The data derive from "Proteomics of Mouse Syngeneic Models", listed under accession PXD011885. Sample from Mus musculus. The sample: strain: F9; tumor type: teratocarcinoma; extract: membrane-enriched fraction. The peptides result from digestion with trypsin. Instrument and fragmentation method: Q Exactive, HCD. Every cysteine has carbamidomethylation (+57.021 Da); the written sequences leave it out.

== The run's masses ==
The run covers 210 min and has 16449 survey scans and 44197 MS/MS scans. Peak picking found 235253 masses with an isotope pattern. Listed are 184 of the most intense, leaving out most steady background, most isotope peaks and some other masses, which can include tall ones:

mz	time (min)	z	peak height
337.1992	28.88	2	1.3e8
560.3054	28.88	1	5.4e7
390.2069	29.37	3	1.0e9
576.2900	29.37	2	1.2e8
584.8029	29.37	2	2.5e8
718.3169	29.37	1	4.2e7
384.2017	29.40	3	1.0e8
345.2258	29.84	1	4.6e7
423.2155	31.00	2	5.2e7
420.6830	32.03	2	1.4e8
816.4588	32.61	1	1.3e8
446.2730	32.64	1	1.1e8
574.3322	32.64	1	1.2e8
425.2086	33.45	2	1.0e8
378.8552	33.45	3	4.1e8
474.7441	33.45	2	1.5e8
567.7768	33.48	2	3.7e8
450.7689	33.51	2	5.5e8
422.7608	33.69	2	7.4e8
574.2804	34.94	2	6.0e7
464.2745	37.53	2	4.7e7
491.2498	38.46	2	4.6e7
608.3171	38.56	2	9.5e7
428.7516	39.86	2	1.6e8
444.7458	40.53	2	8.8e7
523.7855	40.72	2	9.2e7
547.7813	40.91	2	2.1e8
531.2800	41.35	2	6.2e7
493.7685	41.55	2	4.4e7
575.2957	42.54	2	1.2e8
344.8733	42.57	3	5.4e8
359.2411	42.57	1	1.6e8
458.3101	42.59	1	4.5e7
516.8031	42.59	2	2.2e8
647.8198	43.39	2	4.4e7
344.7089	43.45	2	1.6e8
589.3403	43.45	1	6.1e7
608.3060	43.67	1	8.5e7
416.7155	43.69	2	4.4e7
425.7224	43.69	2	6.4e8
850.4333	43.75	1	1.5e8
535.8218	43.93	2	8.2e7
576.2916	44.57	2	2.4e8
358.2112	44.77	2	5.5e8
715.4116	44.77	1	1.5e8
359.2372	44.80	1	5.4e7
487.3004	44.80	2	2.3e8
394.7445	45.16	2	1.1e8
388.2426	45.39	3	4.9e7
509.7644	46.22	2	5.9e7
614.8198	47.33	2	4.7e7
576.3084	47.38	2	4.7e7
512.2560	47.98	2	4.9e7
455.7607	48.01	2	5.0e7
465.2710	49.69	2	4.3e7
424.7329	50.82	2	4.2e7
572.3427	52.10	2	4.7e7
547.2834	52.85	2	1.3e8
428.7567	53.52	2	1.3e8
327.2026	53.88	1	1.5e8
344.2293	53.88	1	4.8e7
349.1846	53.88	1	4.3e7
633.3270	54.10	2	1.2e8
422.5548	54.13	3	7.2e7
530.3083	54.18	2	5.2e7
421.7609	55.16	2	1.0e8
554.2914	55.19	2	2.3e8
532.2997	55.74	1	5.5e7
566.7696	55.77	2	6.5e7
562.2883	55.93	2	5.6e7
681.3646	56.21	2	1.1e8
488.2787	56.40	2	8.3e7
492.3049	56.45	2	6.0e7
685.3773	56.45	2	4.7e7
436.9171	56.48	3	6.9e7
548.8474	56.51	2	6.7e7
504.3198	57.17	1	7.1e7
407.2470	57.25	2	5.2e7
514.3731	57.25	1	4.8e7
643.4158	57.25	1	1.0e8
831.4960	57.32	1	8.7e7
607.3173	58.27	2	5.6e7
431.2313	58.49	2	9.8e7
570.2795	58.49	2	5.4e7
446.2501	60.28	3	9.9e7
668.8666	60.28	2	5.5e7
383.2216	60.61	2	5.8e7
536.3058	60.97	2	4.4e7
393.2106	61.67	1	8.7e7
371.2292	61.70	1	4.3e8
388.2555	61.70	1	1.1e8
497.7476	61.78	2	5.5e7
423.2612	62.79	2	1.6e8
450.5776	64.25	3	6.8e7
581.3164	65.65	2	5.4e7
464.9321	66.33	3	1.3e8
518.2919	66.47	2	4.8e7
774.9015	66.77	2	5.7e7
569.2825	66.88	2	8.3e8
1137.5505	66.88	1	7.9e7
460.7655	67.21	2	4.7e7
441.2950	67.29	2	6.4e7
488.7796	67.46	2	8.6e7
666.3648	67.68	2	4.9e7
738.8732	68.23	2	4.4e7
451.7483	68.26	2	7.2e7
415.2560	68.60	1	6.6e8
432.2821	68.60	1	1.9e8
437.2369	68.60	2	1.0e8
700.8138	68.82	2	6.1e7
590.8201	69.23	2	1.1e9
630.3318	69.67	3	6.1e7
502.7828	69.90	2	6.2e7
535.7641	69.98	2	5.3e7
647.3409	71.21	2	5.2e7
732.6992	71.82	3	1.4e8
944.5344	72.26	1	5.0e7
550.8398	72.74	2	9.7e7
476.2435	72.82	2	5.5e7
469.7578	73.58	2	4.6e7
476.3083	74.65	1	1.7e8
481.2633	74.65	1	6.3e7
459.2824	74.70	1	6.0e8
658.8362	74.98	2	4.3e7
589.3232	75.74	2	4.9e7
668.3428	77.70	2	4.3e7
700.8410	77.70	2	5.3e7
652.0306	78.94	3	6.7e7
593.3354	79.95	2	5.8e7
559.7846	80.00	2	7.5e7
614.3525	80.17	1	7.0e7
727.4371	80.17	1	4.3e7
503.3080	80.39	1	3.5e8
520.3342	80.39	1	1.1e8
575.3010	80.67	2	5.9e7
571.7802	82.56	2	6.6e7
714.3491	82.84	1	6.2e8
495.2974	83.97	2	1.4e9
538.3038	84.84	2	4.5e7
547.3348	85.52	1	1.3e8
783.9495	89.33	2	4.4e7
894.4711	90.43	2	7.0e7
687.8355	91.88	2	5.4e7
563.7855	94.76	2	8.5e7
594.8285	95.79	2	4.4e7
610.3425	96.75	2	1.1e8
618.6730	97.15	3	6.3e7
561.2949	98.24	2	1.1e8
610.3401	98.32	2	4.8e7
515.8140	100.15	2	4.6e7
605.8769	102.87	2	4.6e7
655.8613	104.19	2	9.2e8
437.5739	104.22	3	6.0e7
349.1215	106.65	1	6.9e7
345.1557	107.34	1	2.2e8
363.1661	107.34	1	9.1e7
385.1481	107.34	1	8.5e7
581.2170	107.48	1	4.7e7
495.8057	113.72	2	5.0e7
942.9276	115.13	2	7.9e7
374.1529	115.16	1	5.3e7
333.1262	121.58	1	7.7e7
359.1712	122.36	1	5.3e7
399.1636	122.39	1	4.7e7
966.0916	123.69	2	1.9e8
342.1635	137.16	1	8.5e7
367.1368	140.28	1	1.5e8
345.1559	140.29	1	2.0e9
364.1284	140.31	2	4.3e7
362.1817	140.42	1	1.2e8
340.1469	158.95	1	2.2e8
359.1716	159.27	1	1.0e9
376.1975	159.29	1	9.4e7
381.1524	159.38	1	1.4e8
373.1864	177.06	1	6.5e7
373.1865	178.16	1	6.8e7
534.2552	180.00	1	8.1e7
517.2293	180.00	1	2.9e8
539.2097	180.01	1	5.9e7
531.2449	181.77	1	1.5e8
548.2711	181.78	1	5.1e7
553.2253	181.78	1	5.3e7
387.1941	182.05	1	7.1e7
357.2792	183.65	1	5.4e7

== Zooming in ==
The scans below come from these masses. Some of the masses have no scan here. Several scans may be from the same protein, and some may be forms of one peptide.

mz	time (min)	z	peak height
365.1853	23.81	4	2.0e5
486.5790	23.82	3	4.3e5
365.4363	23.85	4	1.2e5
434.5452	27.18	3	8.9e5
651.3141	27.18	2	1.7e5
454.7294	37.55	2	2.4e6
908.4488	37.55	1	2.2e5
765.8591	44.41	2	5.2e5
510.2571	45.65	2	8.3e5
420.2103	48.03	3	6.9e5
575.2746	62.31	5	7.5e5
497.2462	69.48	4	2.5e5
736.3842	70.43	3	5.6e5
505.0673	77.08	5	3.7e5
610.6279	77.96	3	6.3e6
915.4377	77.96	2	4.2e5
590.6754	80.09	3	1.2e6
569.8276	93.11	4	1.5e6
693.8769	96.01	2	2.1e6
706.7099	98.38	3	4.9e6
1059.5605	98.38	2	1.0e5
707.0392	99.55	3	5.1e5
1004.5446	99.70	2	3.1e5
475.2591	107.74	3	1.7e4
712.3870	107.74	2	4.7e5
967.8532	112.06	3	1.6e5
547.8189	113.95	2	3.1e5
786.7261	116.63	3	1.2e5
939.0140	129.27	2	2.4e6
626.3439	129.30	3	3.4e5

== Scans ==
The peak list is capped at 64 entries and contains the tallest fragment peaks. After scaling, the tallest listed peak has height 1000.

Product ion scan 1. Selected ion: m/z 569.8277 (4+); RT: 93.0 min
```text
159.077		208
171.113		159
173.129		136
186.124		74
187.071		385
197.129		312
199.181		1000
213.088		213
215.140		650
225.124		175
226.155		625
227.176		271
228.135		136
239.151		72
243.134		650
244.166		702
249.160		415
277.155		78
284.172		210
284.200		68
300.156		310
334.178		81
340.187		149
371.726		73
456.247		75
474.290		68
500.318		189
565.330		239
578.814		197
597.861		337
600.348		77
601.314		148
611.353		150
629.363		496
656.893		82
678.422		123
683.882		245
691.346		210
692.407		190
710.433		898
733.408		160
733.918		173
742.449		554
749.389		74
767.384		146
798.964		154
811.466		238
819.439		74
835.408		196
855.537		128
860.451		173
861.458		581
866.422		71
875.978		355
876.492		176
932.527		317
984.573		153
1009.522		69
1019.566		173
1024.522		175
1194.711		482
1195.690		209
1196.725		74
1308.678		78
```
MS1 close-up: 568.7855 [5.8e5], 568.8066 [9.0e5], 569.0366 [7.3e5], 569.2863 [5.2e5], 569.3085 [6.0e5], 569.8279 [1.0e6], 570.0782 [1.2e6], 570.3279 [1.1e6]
Annotation:
m/z 159.077: internal-GE-CO
m/z 171.113: internal-LG
m/z 187.071: internal-GE
m/z 199.181: a2
m/z 213.088: internal-DP
m/z 215.140: internal-EL-CO
m/z 225.124: internal-EL-H2O
m/z 226.155: y2-H2O
m/z 227.176: b2
m/z 243.134: internal-EL
m/z 244.166: y2
m/z 284.200: b3
m/z 300.156: internal-LGE
m/z 340.187: internal-PLE
m/z 371.726: y6++
m/z 500.318: y4
m/z 565.330: precursor-H2O++++
m/z 597.861: y10++
m/z 611.353: y5-H2O
m/z 629.363: y5
m/z 678.422: internal-PKPLEI
m/z 710.433: y12++
m/z 742.449: y6
m/z 811.466: y14++
m/z 855.537: y7
m/z 875.978: y15++
m/z 932.527: y16++
m/z 984.573: y8
m/z 1194.711: y10
Call: LLGELESDPKPLEIIEQKPK (very high)

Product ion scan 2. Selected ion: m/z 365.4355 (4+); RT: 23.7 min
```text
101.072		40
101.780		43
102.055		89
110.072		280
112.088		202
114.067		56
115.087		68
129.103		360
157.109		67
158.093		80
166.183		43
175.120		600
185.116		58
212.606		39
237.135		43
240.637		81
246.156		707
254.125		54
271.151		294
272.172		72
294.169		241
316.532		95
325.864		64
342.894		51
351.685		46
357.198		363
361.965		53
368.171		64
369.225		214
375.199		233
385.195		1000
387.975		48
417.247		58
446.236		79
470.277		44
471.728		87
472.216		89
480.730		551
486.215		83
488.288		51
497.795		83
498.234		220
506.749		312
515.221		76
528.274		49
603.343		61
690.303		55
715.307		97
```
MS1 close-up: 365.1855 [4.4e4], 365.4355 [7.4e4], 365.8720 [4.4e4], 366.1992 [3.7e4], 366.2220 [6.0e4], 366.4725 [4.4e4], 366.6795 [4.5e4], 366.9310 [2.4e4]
Annotation:
m/z 102.055: imm. E
m/z 112.088: imm. R-NH3
m/z 157.109: y1-H2O
m/z 158.093: y1-NH3
m/z 175.120: y1
m/z 240.637: b4-H2O++
m/z 246.156: y2
m/z 254.125: b2-NH3
m/z 271.151: b2
m/z 357.198: a3
m/z 368.171: b3-NH3
m/z 375.199: y3
m/z 385.195: b3
m/z 446.236: y4
m/z 471.728: y8-H2O++
m/z 472.216: y8-NH3++
m/z 480.730: y8++
m/z 498.234: b8-NH3++
m/z 506.749: b8++
m/z 515.221: internal-NRED
m/z 690.303: y6
Call: RNNLNREDAEAR isolated at M+1 (high)

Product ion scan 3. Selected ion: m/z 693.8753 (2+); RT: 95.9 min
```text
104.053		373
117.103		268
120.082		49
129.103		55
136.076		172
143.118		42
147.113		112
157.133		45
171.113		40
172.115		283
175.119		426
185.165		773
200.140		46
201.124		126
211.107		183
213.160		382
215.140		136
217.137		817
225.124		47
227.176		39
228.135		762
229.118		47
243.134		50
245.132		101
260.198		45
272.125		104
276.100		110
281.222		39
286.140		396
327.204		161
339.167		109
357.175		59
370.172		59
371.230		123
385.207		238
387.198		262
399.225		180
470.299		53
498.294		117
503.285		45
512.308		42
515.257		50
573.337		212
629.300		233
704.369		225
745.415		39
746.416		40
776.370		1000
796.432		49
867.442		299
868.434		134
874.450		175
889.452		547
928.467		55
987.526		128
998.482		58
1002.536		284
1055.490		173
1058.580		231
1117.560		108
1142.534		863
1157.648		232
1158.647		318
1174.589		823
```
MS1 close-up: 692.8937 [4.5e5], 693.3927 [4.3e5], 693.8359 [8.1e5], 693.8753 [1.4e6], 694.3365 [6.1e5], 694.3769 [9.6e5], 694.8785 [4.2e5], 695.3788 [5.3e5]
Annotation:
m/z 120.082: imm. F
m/z 175.119: y1
m/z 185.165: a2
m/z 213.160: b2
m/z 286.140: internal-LGD
m/z 370.172: y3-NH3
m/z 385.207: b4
m/z 387.198: y3
m/z 399.225: internal-LGDL
m/z 470.299: a5
m/z 498.294: b5
m/z 515.257: y4
m/z 629.300: y5
m/z 776.370: y6
m/z 889.452: y7
m/z 1002.536: y8
m/z 1117.560: y9
m/z 1174.589: y10
Call: VLGDLIFNQPDR (very high)
Probable second peptide in the scan: MISGMYMGELVR, charge 2, m/z 693.84; its peaks: b2 245.132, y5 573.337, y7 867.442, y8 998.482, y10 1142.534

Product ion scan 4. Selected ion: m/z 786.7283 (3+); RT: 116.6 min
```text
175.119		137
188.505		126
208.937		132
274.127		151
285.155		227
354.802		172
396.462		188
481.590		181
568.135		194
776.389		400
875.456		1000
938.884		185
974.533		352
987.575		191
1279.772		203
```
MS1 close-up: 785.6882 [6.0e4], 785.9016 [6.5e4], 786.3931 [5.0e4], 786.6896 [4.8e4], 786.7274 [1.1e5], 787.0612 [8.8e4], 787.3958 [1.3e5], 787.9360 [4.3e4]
Annotation:
m/z 175.119: y1
m/z 285.155: b3
m/z 776.389: y7
m/z 875.456: y8
m/z 974.533: y9
Call: NGLACLACGPQLEVVNSLTGER (low)

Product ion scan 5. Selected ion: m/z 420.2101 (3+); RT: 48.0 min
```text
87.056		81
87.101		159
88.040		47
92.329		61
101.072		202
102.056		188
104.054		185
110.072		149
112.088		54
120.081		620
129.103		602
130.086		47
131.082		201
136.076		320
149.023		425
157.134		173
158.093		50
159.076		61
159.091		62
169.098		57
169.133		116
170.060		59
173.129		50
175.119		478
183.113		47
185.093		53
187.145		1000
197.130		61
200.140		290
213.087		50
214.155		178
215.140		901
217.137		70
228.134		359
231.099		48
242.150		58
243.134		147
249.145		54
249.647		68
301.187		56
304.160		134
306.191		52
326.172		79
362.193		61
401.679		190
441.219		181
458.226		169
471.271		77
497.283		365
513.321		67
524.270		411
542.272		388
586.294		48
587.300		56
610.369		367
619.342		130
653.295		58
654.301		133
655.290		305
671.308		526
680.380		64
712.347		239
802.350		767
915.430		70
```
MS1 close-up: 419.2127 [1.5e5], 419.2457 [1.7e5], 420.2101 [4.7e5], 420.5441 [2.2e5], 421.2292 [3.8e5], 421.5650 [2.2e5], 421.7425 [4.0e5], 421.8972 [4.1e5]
Annotation:
m/z 102.056: imm. E
m/z 104.054: imm. M
m/z 110.072: imm. H
m/z 112.088: imm. R-NH3
m/z 158.093: y1-NH3
m/z 175.119: y1
m/z 215.140: a2
m/z 243.134: b2
m/z 304.160: y2
m/z 326.172: b3-H2O
m/z 401.679: y6++
m/z 441.219: y3
m/z 458.226: y7++
m/z 542.272: y4
m/z 653.295: y5-H2O
m/z 671.308: y5
m/z 802.350: y6
m/z 915.430: y7
Call: LETLMETHER (very high)

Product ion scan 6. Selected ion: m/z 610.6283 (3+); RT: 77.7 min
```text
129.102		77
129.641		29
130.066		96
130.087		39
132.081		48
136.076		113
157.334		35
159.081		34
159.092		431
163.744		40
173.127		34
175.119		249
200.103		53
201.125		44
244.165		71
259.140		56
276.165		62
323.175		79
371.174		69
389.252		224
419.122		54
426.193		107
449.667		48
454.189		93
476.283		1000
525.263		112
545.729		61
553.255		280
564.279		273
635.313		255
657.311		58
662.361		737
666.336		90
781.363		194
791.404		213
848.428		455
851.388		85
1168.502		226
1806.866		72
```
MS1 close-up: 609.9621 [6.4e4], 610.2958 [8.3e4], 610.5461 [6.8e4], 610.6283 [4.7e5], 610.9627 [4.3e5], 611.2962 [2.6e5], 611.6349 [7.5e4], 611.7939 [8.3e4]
Annotation:
m/z 159.092: imm. W
m/z 173.127: internal-SL-CO
m/z 175.119: y1
m/z 201.125: internal-SL
m/z 259.140: y2-NH3
m/z 276.165: y2
m/z 323.175: y5-NH3++
m/z 389.252: y3
m/z 426.193: a4
m/z 454.189: b4
m/z 476.283: y4
m/z 525.263: y9++
m/z 553.255: b5
m/z 662.361: y5
m/z 666.336: b6
m/z 781.363: b7
m/z 791.404: y6
m/z 848.428: y7
m/z 1168.502: b11
Call: MANHVLDNSGEWSLTR (very high)

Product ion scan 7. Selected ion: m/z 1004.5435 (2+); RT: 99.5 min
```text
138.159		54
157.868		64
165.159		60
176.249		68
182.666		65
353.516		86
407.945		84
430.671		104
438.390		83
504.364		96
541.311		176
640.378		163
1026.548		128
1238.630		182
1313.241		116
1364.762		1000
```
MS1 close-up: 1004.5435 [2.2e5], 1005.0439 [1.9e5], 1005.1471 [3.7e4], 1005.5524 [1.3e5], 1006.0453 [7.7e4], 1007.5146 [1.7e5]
Annotation:
m/z 541.311: y5
m/z 640.378: y6
m/z 1026.548: y10
m/z 1364.762: y13
Call: LDSSQLPLQTGLDVPATPR (low)

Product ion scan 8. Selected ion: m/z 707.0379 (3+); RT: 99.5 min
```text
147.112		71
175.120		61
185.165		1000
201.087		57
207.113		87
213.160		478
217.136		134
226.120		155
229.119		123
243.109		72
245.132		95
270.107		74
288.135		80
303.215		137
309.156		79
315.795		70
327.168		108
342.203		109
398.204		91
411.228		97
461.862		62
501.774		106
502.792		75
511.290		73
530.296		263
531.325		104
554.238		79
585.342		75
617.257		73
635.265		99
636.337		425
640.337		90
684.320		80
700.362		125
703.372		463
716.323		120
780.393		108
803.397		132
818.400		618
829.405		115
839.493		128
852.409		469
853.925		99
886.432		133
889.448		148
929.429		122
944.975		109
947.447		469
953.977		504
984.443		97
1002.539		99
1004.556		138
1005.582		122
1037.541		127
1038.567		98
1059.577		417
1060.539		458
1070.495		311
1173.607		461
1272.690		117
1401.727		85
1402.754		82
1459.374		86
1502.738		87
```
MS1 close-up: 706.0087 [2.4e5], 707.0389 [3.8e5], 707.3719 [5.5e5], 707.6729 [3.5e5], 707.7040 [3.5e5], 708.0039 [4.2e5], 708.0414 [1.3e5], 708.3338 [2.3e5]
Annotation:
m/z 147.112: y1
m/z 185.165: a2
m/z 201.087: internal-EA
m/z 213.160: b2
m/z 229.119: internal-VE
m/z 303.215: y2
m/z 342.203: b3
m/z 531.325: y4
m/z 700.362: b7-H2O
m/z 703.372: y6
m/z 780.393: y14++
m/z 818.400: y7
m/z 829.405: b8-H2O
m/z 853.925: y15++
m/z 889.448: y16++
m/z 929.429: y8-H2O
m/z 944.975: y17-H2O++
m/z 947.447: y8
m/z 953.977: y17++
m/z 1059.577: b10
m/z 1060.539: y9
m/z 1173.607: y10
m/z 1272.690: y11
m/z 1401.727: y12
Call: IVEAFGTEVLLEN[+0.9840]GDIDRK (very high)

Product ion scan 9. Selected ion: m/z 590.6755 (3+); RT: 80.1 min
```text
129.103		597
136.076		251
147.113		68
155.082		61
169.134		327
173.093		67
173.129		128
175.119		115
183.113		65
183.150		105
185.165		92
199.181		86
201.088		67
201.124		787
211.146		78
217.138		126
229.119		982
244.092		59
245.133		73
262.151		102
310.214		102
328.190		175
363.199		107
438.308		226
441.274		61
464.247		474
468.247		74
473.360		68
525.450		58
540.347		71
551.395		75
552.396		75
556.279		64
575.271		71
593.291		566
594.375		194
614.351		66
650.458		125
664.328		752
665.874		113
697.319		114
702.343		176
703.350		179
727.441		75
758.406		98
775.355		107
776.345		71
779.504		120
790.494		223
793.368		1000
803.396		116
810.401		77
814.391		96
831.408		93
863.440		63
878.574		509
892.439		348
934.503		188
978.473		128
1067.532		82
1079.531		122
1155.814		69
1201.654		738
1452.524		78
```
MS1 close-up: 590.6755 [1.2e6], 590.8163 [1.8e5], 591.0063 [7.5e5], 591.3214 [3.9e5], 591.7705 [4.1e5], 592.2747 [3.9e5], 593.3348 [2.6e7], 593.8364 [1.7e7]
Annotation:
m/z 173.093: internal-EA-CO
m/z 175.119: y1
m/z 183.150: internal-PL-CO
m/z 201.088: internal-EA
m/z 201.124: a2
m/z 211.146: internal-PL
m/z 229.119: b2
m/z 262.151: y2
m/z 310.214: internal-PLV
m/z 328.190: b3
m/z 363.199: y3
m/z 438.308: internal-VIKP
m/z 441.274: b4
m/z 464.247: y4
m/z 593.291: y5
m/z 664.328: y6
m/z 775.355: y7-H2O
m/z 776.345: y7-NH3
m/z 779.504: b7
m/z 793.368: y7
m/z 878.574: b8
m/z 892.439: y8
m/z 1201.654: y11
Call: VEVIKPLVVEAETTSR (very high)

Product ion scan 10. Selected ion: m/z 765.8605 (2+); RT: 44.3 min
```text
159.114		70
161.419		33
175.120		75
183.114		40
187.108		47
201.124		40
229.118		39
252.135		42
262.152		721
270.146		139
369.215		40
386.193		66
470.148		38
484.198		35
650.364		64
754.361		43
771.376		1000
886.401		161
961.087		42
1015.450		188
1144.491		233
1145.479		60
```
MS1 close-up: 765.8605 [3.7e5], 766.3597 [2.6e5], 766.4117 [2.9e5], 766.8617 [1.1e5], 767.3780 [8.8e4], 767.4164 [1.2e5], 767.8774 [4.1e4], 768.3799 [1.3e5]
Annotation:
m/z 159.114: internal-SV-CO
m/z 175.120: y1
m/z 183.114: b2-H2O
m/z 187.108: internal-SV
m/z 201.124: b2
m/z 229.118: internal-VE
m/z 270.146: b3-H2O
m/z 369.215: b4-H2O
m/z 386.193: y7++
m/z 771.376: y7
m/z 886.401: y8
m/z 1015.450: y9
m/z 1144.491: y10
Call: LSSVEEDPGANQER (high)

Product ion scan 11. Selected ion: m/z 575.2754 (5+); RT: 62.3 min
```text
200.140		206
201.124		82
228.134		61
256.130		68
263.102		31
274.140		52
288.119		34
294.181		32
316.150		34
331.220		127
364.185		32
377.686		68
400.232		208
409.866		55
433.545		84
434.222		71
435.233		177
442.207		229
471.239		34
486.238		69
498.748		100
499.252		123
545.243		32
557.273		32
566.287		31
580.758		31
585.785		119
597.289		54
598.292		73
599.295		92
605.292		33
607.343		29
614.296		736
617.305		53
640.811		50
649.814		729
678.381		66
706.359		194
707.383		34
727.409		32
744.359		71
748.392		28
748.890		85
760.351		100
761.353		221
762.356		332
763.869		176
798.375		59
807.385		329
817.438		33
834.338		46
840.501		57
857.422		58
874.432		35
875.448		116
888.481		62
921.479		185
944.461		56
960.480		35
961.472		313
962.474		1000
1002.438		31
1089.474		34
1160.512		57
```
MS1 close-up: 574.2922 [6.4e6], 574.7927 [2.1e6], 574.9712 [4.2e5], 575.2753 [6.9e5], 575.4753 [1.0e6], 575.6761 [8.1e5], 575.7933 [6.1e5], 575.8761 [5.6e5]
Annotation:
m/z 256.130: internal-PSA
m/z 288.119: b3
m/z 316.150: internal-SDL
m/z 331.220: y2
m/z 409.866: y12+++
m/z 433.545: y13+++
m/z 471.239: y14+++
m/z 486.238: y8++
m/z 545.243: b11++
m/z 557.273: y10++
m/z 580.758: b12++
m/z 585.785: y11++
m/z 605.292: y12-H2O++
m/z 614.296: y12++
m/z 640.811: y13-H2O++
m/z 649.814: y13++
m/z 706.359: y14++
m/z 763.869: y15++
m/z 798.375: y16-H2O++
m/z 807.385: y16++
m/z 962.474: y20-H2O++
m/z 1089.474: b11
m/z 1160.512: b12
Call: SAEESSKDPSAAVSDLAGGAAHTESADRR (high)
Probable second peptide in the scan: SVSLYYTGEK, charge 2, m/z 573.79; its peaks: b3 274.140, y4 434.222, y5 597.289, y6 760.351

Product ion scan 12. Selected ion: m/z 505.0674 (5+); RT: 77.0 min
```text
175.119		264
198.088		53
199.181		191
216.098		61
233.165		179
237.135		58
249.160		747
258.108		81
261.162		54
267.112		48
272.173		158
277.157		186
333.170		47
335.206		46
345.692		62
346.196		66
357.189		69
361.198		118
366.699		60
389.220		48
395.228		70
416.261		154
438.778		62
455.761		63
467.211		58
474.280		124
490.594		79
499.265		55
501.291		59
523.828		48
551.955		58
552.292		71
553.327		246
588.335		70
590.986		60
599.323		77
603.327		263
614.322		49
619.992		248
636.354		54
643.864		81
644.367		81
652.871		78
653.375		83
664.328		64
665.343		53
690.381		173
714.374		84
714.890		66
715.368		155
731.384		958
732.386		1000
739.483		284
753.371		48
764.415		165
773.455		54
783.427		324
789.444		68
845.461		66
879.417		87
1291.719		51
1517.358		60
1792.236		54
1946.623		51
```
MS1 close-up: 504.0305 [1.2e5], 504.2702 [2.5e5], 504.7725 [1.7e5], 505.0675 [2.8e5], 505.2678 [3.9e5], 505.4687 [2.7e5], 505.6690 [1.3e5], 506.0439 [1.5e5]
Annotation:
m/z 175.119: y1
m/z 233.165: a2
m/z 261.162: b2
m/z 345.692: y5++
m/z 389.220: b3
m/z 395.228: y6++
m/z 416.261: y3
m/z 553.327: y4
m/z 590.986: y14+++
m/z 619.992: y15+++
m/z 664.328: b6
m/z 690.381: y5
m/z 714.890: y11++
m/z 789.444: y6
m/z 1291.719: y10
Call: FLQSSTSVENHEFLLVHHLQR (very high)

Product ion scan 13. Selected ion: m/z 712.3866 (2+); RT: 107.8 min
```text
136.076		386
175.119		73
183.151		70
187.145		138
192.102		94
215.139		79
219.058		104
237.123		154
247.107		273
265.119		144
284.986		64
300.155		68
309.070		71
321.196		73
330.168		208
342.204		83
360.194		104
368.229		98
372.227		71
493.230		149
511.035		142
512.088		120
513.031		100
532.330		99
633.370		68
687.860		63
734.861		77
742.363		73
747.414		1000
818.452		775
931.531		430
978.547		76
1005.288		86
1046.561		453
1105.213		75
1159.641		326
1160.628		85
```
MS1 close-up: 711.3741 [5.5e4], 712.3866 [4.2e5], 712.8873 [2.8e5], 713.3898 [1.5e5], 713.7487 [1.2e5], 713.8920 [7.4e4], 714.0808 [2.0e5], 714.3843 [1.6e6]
Annotation:
m/z 136.076: imm. Y
m/z 175.119: y1
m/z 187.145: internal-TL-CO
m/z 215.139: internal-TL
m/z 237.123: a2
m/z 247.107: b2-H2O
m/z 265.119: b2
m/z 300.155: internal-DLA
m/z 330.168: internal-TLD
m/z 342.204: internal-LDL
m/z 360.194: b3-H2O
m/z 368.229: y3-NH3
m/z 493.230: b4
m/z 532.330: y4
m/z 633.370: y5
m/z 747.414: y7
m/z 818.452: y8
m/z 931.531: y9
m/z 1046.561: y10
m/z 1159.641: y11
Call: YTLDLAGGTFPLR (very high)

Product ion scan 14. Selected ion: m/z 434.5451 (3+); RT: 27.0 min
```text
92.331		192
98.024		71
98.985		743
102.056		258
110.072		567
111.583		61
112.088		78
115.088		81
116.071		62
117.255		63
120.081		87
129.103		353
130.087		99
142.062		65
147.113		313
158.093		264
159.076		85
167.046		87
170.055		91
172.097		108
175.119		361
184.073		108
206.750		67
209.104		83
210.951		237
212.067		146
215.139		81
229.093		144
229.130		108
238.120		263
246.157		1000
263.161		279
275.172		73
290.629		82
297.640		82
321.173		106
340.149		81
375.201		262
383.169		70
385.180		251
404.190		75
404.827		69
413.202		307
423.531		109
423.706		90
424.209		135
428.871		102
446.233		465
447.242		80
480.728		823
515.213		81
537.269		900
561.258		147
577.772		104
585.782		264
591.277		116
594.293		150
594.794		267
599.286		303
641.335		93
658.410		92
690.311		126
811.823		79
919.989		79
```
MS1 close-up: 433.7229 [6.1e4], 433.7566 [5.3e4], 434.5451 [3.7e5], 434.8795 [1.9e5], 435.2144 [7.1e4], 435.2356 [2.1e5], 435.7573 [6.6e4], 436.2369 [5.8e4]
Annotation:
m/z 102.056: imm. E
m/z 112.088: imm. R-NH3
m/z 158.093: y1-NH3
m/z 175.119: y1
m/z 212.067: b2-NH3
m/z 229.093: b2
m/z 229.130: y2-NH3
m/z 246.157: y2
m/z 375.201: y3
m/z 423.706: y7++
m/z 428.871: precursor-NH3+++
m/z 446.233: y4
m/z 480.728: y8++
m/z 537.269: y9++
m/z 561.258: y5
m/z 585.782: y10-NH3++
m/z 594.293: y10++
m/z 690.311: y6
Call: NNLNREDAEAR (very high)

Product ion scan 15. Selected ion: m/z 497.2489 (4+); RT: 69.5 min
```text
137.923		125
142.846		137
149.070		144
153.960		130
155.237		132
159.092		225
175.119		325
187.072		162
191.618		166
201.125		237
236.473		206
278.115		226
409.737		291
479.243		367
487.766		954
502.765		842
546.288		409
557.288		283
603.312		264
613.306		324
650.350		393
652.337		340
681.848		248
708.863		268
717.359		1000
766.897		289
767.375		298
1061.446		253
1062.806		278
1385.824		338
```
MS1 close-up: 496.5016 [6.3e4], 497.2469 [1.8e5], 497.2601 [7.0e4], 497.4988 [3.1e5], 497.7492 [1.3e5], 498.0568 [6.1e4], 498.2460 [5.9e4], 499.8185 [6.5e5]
Annotation:
m/z 159.092: imm. W
m/z 175.119: y1
m/z 187.072: internal-GE
m/z 201.125: internal-SL
m/z 409.737: y6++
m/z 502.765: y8++
m/z 546.288: y9++
m/z 557.288: y14+++
m/z 603.312: y10++
m/z 717.359: y12++
m/z 766.897: y13++
Call: MANHVLDNSGEWSLTRR (very high)

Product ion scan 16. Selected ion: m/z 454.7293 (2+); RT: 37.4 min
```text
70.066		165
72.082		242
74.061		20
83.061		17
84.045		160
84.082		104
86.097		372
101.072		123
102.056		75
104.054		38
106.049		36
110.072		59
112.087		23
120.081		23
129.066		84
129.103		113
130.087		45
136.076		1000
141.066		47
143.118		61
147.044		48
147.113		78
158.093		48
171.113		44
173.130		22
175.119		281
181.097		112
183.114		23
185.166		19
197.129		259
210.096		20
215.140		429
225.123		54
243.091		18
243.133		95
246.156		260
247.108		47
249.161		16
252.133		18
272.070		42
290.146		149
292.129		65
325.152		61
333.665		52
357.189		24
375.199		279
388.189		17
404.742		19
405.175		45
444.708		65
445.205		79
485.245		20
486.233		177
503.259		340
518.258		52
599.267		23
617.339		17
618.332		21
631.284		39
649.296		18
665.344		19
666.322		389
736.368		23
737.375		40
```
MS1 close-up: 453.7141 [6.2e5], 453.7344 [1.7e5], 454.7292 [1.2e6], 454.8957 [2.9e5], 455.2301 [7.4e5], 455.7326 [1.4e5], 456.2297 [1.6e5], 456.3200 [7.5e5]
Annotation:
m/z 84.045: imm. E-H2O
m/z 86.097: imm. L/I
m/z 101.072: imm. Q
m/z 102.056: a1
m/z 112.087: imm. R-NH3
m/z 136.076: imm. Y
m/z 158.093: y1-NH3
m/z 175.119: y1
m/z 215.140: a2
m/z 225.123: b2-H2O
m/z 243.133: b2
m/z 246.156: y2
m/z 252.133: y4++
m/z 292.129: internal-YQ
m/z 325.152: y5-NH3++
m/z 333.665: y5++
m/z 357.189: y3-H2O
m/z 375.199: y3
m/z 388.189: b3-H2O
m/z 485.245: y4-H2O
m/z 486.233: y4-NH3
m/z 503.259: y4
m/z 649.296: y5-NH3
m/z 666.322: y5
Call: ELYQEAR (very high)

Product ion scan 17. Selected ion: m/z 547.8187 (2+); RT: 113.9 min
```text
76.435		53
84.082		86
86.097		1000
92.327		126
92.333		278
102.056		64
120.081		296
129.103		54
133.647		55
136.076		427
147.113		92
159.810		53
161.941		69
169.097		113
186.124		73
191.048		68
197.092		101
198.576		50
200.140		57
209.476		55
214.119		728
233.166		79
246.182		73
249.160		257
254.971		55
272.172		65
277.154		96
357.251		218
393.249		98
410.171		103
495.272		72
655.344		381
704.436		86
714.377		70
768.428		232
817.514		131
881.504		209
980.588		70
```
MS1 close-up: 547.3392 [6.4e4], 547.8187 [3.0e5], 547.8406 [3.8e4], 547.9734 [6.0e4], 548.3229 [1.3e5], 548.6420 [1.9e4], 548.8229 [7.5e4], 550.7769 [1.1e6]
Annotation:
m/z 84.082: imm. K-NH3
m/z 86.097: imm. L/I
m/z 120.081: imm. F
m/z 129.103: y1-H2O
m/z 147.113: y1
m/z 186.124: a2
m/z 197.092: b2-NH3
m/z 214.119: b2
m/z 246.182: y2
m/z 393.249: y3
m/z 410.171: internal-FDF
m/z 655.344: y5
m/z 768.428: y6
m/z 881.504: y7
Call: VNILFDFVK (very high)

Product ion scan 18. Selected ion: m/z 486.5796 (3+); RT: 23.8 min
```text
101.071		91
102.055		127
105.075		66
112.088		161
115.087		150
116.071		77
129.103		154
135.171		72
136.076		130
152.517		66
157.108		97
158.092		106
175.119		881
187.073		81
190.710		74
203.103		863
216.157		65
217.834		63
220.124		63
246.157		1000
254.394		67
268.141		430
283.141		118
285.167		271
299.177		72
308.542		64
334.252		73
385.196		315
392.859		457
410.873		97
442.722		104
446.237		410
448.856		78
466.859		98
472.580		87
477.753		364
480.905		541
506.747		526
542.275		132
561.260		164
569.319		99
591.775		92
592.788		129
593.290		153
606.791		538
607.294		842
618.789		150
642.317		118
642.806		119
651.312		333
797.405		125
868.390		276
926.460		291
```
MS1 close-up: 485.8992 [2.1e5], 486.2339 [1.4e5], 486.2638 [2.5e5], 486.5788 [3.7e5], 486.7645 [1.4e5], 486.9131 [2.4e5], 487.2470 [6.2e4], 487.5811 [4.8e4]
Against scan 14, the neutral mass is about 156.10 Da heavier. The peaks in common include that scan's y1, y2, y4 and y5. Moved by the same mass: that scan's b2 to 385.196 (b3 here).
Annotation:
m/z 102.055: imm. E
m/z 112.088: imm. R-NH3
m/z 157.108: y1-H2O
m/z 158.092: y1-NH3
m/z 175.119: y1
m/z 187.073: internal-DA
m/z 246.157: y2
m/z 385.196: b3
m/z 446.237: y4
m/z 480.905: precursor-NH3+++
m/z 506.747: b8++
m/z 542.275: b9++
m/z 561.260: y5
m/z 606.791: b10++
m/z 642.317: b11++
m/z 642.806: y11-NH3++
m/z 651.312: y11++
Call: RNNLNREDAEAR (very high)

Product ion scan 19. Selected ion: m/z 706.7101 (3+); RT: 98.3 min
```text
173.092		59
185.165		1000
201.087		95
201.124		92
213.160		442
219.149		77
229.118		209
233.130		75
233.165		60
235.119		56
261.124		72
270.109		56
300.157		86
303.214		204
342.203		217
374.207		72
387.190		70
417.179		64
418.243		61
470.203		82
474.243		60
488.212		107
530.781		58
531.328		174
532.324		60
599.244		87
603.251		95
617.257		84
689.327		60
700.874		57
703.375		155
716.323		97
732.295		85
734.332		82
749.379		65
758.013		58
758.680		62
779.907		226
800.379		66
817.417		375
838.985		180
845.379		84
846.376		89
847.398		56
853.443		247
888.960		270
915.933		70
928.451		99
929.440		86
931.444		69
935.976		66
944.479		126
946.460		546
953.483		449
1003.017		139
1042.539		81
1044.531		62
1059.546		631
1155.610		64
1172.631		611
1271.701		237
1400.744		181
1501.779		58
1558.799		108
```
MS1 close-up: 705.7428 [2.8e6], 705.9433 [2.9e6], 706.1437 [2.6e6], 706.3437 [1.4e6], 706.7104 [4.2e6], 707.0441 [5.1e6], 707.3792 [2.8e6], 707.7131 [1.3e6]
Compared with scan 8, this peptide measures about 0.98 Da lighter. Recurring here: that scan's b2, b3, y2, y4 and y6. Shifted by that mass: scan 8's y7 to 817.417, y8 to 946.460, y9 to 1059.546, y10 to 1172.631, y11 to 1271.701.
Annotation:
m/z 173.092: internal-EA-CO
m/z 185.165: a2
m/z 201.087: internal-EA
m/z 201.124: internal-VE-CO
m/z 213.160: b2
m/z 229.118: internal-VE
m/z 300.157: internal-VEA
m/z 303.214: y2
m/z 342.203: b3
m/z 387.190: internal-GTEV
m/z 418.243: y3
m/z 531.328: y4
m/z 700.874: y12++
m/z 703.375: y6
m/z 779.907: y14++
m/z 817.417: y7
m/z 853.443: y15++
m/z 888.960: y16++
m/z 928.451: y8-H2O
m/z 929.440: y8-NH3
m/z 944.479: y17-H2O++
m/z 946.460: y8
m/z 953.483: y17++
m/z 1003.017: y18++
m/z 1059.546: y9
m/z 1155.610: y10-NH3
m/z 1172.631: y10
m/z 1271.701: y11
m/z 1400.744: y12
m/z 1501.779: y13
m/z 1558.799: y14
Call: IVEAFGTEVLLENGDIDRK (very high)

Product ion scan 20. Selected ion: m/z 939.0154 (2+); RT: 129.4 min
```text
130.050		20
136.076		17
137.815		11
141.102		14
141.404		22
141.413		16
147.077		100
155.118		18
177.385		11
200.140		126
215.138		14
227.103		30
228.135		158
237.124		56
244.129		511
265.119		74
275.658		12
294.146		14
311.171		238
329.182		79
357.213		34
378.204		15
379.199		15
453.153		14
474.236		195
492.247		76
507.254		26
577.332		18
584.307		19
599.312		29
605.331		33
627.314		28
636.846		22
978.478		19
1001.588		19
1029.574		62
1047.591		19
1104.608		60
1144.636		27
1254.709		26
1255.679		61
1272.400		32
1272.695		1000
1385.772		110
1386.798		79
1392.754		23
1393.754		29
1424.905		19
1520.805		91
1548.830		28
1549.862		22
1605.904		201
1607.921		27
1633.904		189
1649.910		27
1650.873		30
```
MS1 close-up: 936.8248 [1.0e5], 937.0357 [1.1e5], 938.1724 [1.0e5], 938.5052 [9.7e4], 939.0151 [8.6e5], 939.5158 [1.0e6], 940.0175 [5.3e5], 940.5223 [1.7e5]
Annotation:
m/z 136.076: imm. Y
m/z 200.140: y2-H2O
m/z 215.138: b2
m/z 378.204: b3
m/z 474.236: b4-H2O
m/z 492.247: b4
m/z 577.332: a5
m/z 605.331: b5
m/z 636.846: y12++
m/z 1255.679: y12-NH3
m/z 1272.695: y12
m/z 1385.772: y13
Call: LTYNIETELSGPKRGAK (high)

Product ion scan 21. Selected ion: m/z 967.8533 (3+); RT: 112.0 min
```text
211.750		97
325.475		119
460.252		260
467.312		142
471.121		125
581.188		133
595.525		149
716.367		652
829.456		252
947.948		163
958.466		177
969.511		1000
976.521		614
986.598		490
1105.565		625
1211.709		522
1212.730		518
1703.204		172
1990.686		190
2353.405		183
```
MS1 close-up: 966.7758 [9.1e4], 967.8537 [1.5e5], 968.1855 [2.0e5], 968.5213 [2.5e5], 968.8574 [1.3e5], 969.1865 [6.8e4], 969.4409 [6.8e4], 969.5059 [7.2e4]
Annotation:
m/z 460.252: y4
m/z 716.367: y6
m/z 829.456: y7
m/z 958.466: y16++
m/z 976.521: y8
m/z 986.598: b9
m/z 1105.565: y9
m/z 1211.709: b11
Call: LLDLVVHPVPQPSQCLEFIQQSPTR (high)

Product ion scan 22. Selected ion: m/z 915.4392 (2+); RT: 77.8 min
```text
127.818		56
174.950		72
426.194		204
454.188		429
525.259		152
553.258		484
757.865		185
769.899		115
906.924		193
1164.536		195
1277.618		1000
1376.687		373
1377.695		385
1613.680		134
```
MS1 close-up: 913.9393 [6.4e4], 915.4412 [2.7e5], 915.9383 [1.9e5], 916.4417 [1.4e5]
The same neutral mass as scan 6, in a different charge state and at about the same time. Shared peaks include that scan's b4, b5 and y9++.
Annotation:
m/z 426.194: a4
m/z 454.188: b4
m/z 525.259: y9++
m/z 553.258: b5
m/z 906.924: precursor-NH3++
m/z 1164.536: y10
m/z 1277.618: y11
m/z 1376.687: y12
m/z 1377.695: y12 iso1
Call: MANHVLDNSGEWSLTR (high)

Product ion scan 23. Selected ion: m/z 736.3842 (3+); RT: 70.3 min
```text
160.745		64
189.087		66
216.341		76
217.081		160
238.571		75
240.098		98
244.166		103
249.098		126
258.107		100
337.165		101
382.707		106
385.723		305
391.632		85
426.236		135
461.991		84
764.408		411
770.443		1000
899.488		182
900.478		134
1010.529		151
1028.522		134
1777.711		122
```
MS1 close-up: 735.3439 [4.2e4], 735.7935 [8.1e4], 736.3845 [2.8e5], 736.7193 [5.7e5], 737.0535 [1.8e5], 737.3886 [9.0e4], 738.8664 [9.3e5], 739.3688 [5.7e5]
Annotation:
m/z 189.087: internal-TS
m/z 217.081: internal-SE
m/z 240.098: internal-EQ-H2O
m/z 244.166: y2
m/z 249.098: b2-NH3
m/z 258.107: internal-EQ
m/z 337.165: b3
m/z 382.707: b7++
m/z 385.723: y8++
m/z 426.236: internal-PSAVA
m/z 764.408: b7
m/z 770.443: y8
m/z 899.488: y9
Call: QHALSLNVTSEQEPSAVATPK (high)

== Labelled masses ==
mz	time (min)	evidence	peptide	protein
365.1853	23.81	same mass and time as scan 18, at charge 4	RNNLNREDAEAR	Dcakd
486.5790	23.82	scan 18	RNNLNREDAEAR	Dcakd
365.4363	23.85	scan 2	RNNLNREDAEAR isolated at M+1	Dcakd
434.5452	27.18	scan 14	NNLNREDAEAR	Dcakd
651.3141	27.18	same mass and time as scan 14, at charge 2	NNLNREDAEAR	Dcakd
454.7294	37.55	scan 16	ELYQEAR	Mtx1
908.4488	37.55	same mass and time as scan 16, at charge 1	ELYQEAR	Mtx1
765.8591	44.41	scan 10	LSSVEEDPGANQER	Hmgcr
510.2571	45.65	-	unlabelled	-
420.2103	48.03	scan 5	LETLMETHER	Hmgcr
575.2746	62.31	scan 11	SAEESSKDPSAAVSDLAGGAAHTESADRR	Ahctf1
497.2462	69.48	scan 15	MANHVLDNSGEWSLTRR	Dcakd
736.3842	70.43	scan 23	QHALSLNVTSEQEPSAVATPK	Ahctf1
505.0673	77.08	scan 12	FLQSSTSVENHEFLLVHHLQR	Ahctf1
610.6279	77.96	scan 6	MANHVLDNSGEWSLTR	Dcakd
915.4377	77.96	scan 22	MANHVLDNSGEWSLTR	Dcakd
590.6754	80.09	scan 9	VEVIKPLVVEAETTSR	Hmgcr
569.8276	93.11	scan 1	LLGELESDPKPLEIIEQKPK	Ahctf1
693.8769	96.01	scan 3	VLGDLIFNQPDR	Dcakd
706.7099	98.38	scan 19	IVEAFGTEVLLENGDIDRK	Dcakd
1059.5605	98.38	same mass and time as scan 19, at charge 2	IVEAFGTEVLLENGDIDRK	Dcakd
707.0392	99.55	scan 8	IVEAFGTEVLLEN[+0.9840]GDIDRK	Dcakd
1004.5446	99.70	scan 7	LDSSQLPLQTGLDVPATPR (uncertain)	Ahctf1, if the peptide is right
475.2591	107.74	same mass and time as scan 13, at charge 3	YTLDLAGGTFPLR	Ahctf1
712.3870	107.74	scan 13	YTLDLAGGTFPLR	Ahctf1
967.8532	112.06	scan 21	LLDLVVHPVPQPSQCLEFIQQSPTR	Ahctf1
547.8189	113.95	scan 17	VNILFDFVK	Eif5
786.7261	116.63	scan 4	NGLACLACGPQLEVVNSLTGER (uncertain)	Ahctf1, if the peptide is right
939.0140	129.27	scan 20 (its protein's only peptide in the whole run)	LTYNIETELSGPKRGAK	Cdhr17 (rests on one peptide)
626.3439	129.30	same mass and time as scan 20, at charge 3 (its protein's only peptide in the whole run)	LTYNIETELSGPKRGAK	Cdhr17 (rests on one peptide)

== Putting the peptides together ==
- Scans 1, 11, 12, 13, 21 and 23: 6 peptides of Protein ELYS (Ahctf1, Q8CJF7). These scans cover residues 331-343, 941-961, 1117-1141, 1740-1760, 2029-2057 and 2149-2168 of its 2243 residues. Scans 4 and 7 may belong here too.
- Scans 2, 3, 6, 8, 14, 15, 18, 19 and 22: 6 peptides of Dephospho-CoA kinase domain-containing protein (Dcakd, Q8BHC4). These scans cover residues 49-79, 147-158 and 171-187 of its 231 residues.
- Scans 5, 9 and 10: 3 peptides of 3-hydroxy-3-methylglutaryl-coenzyme A reductase (Hmgcr, Q01237). These scans cover residues 382-395, 397-412 and 480-489 of its 887 residues.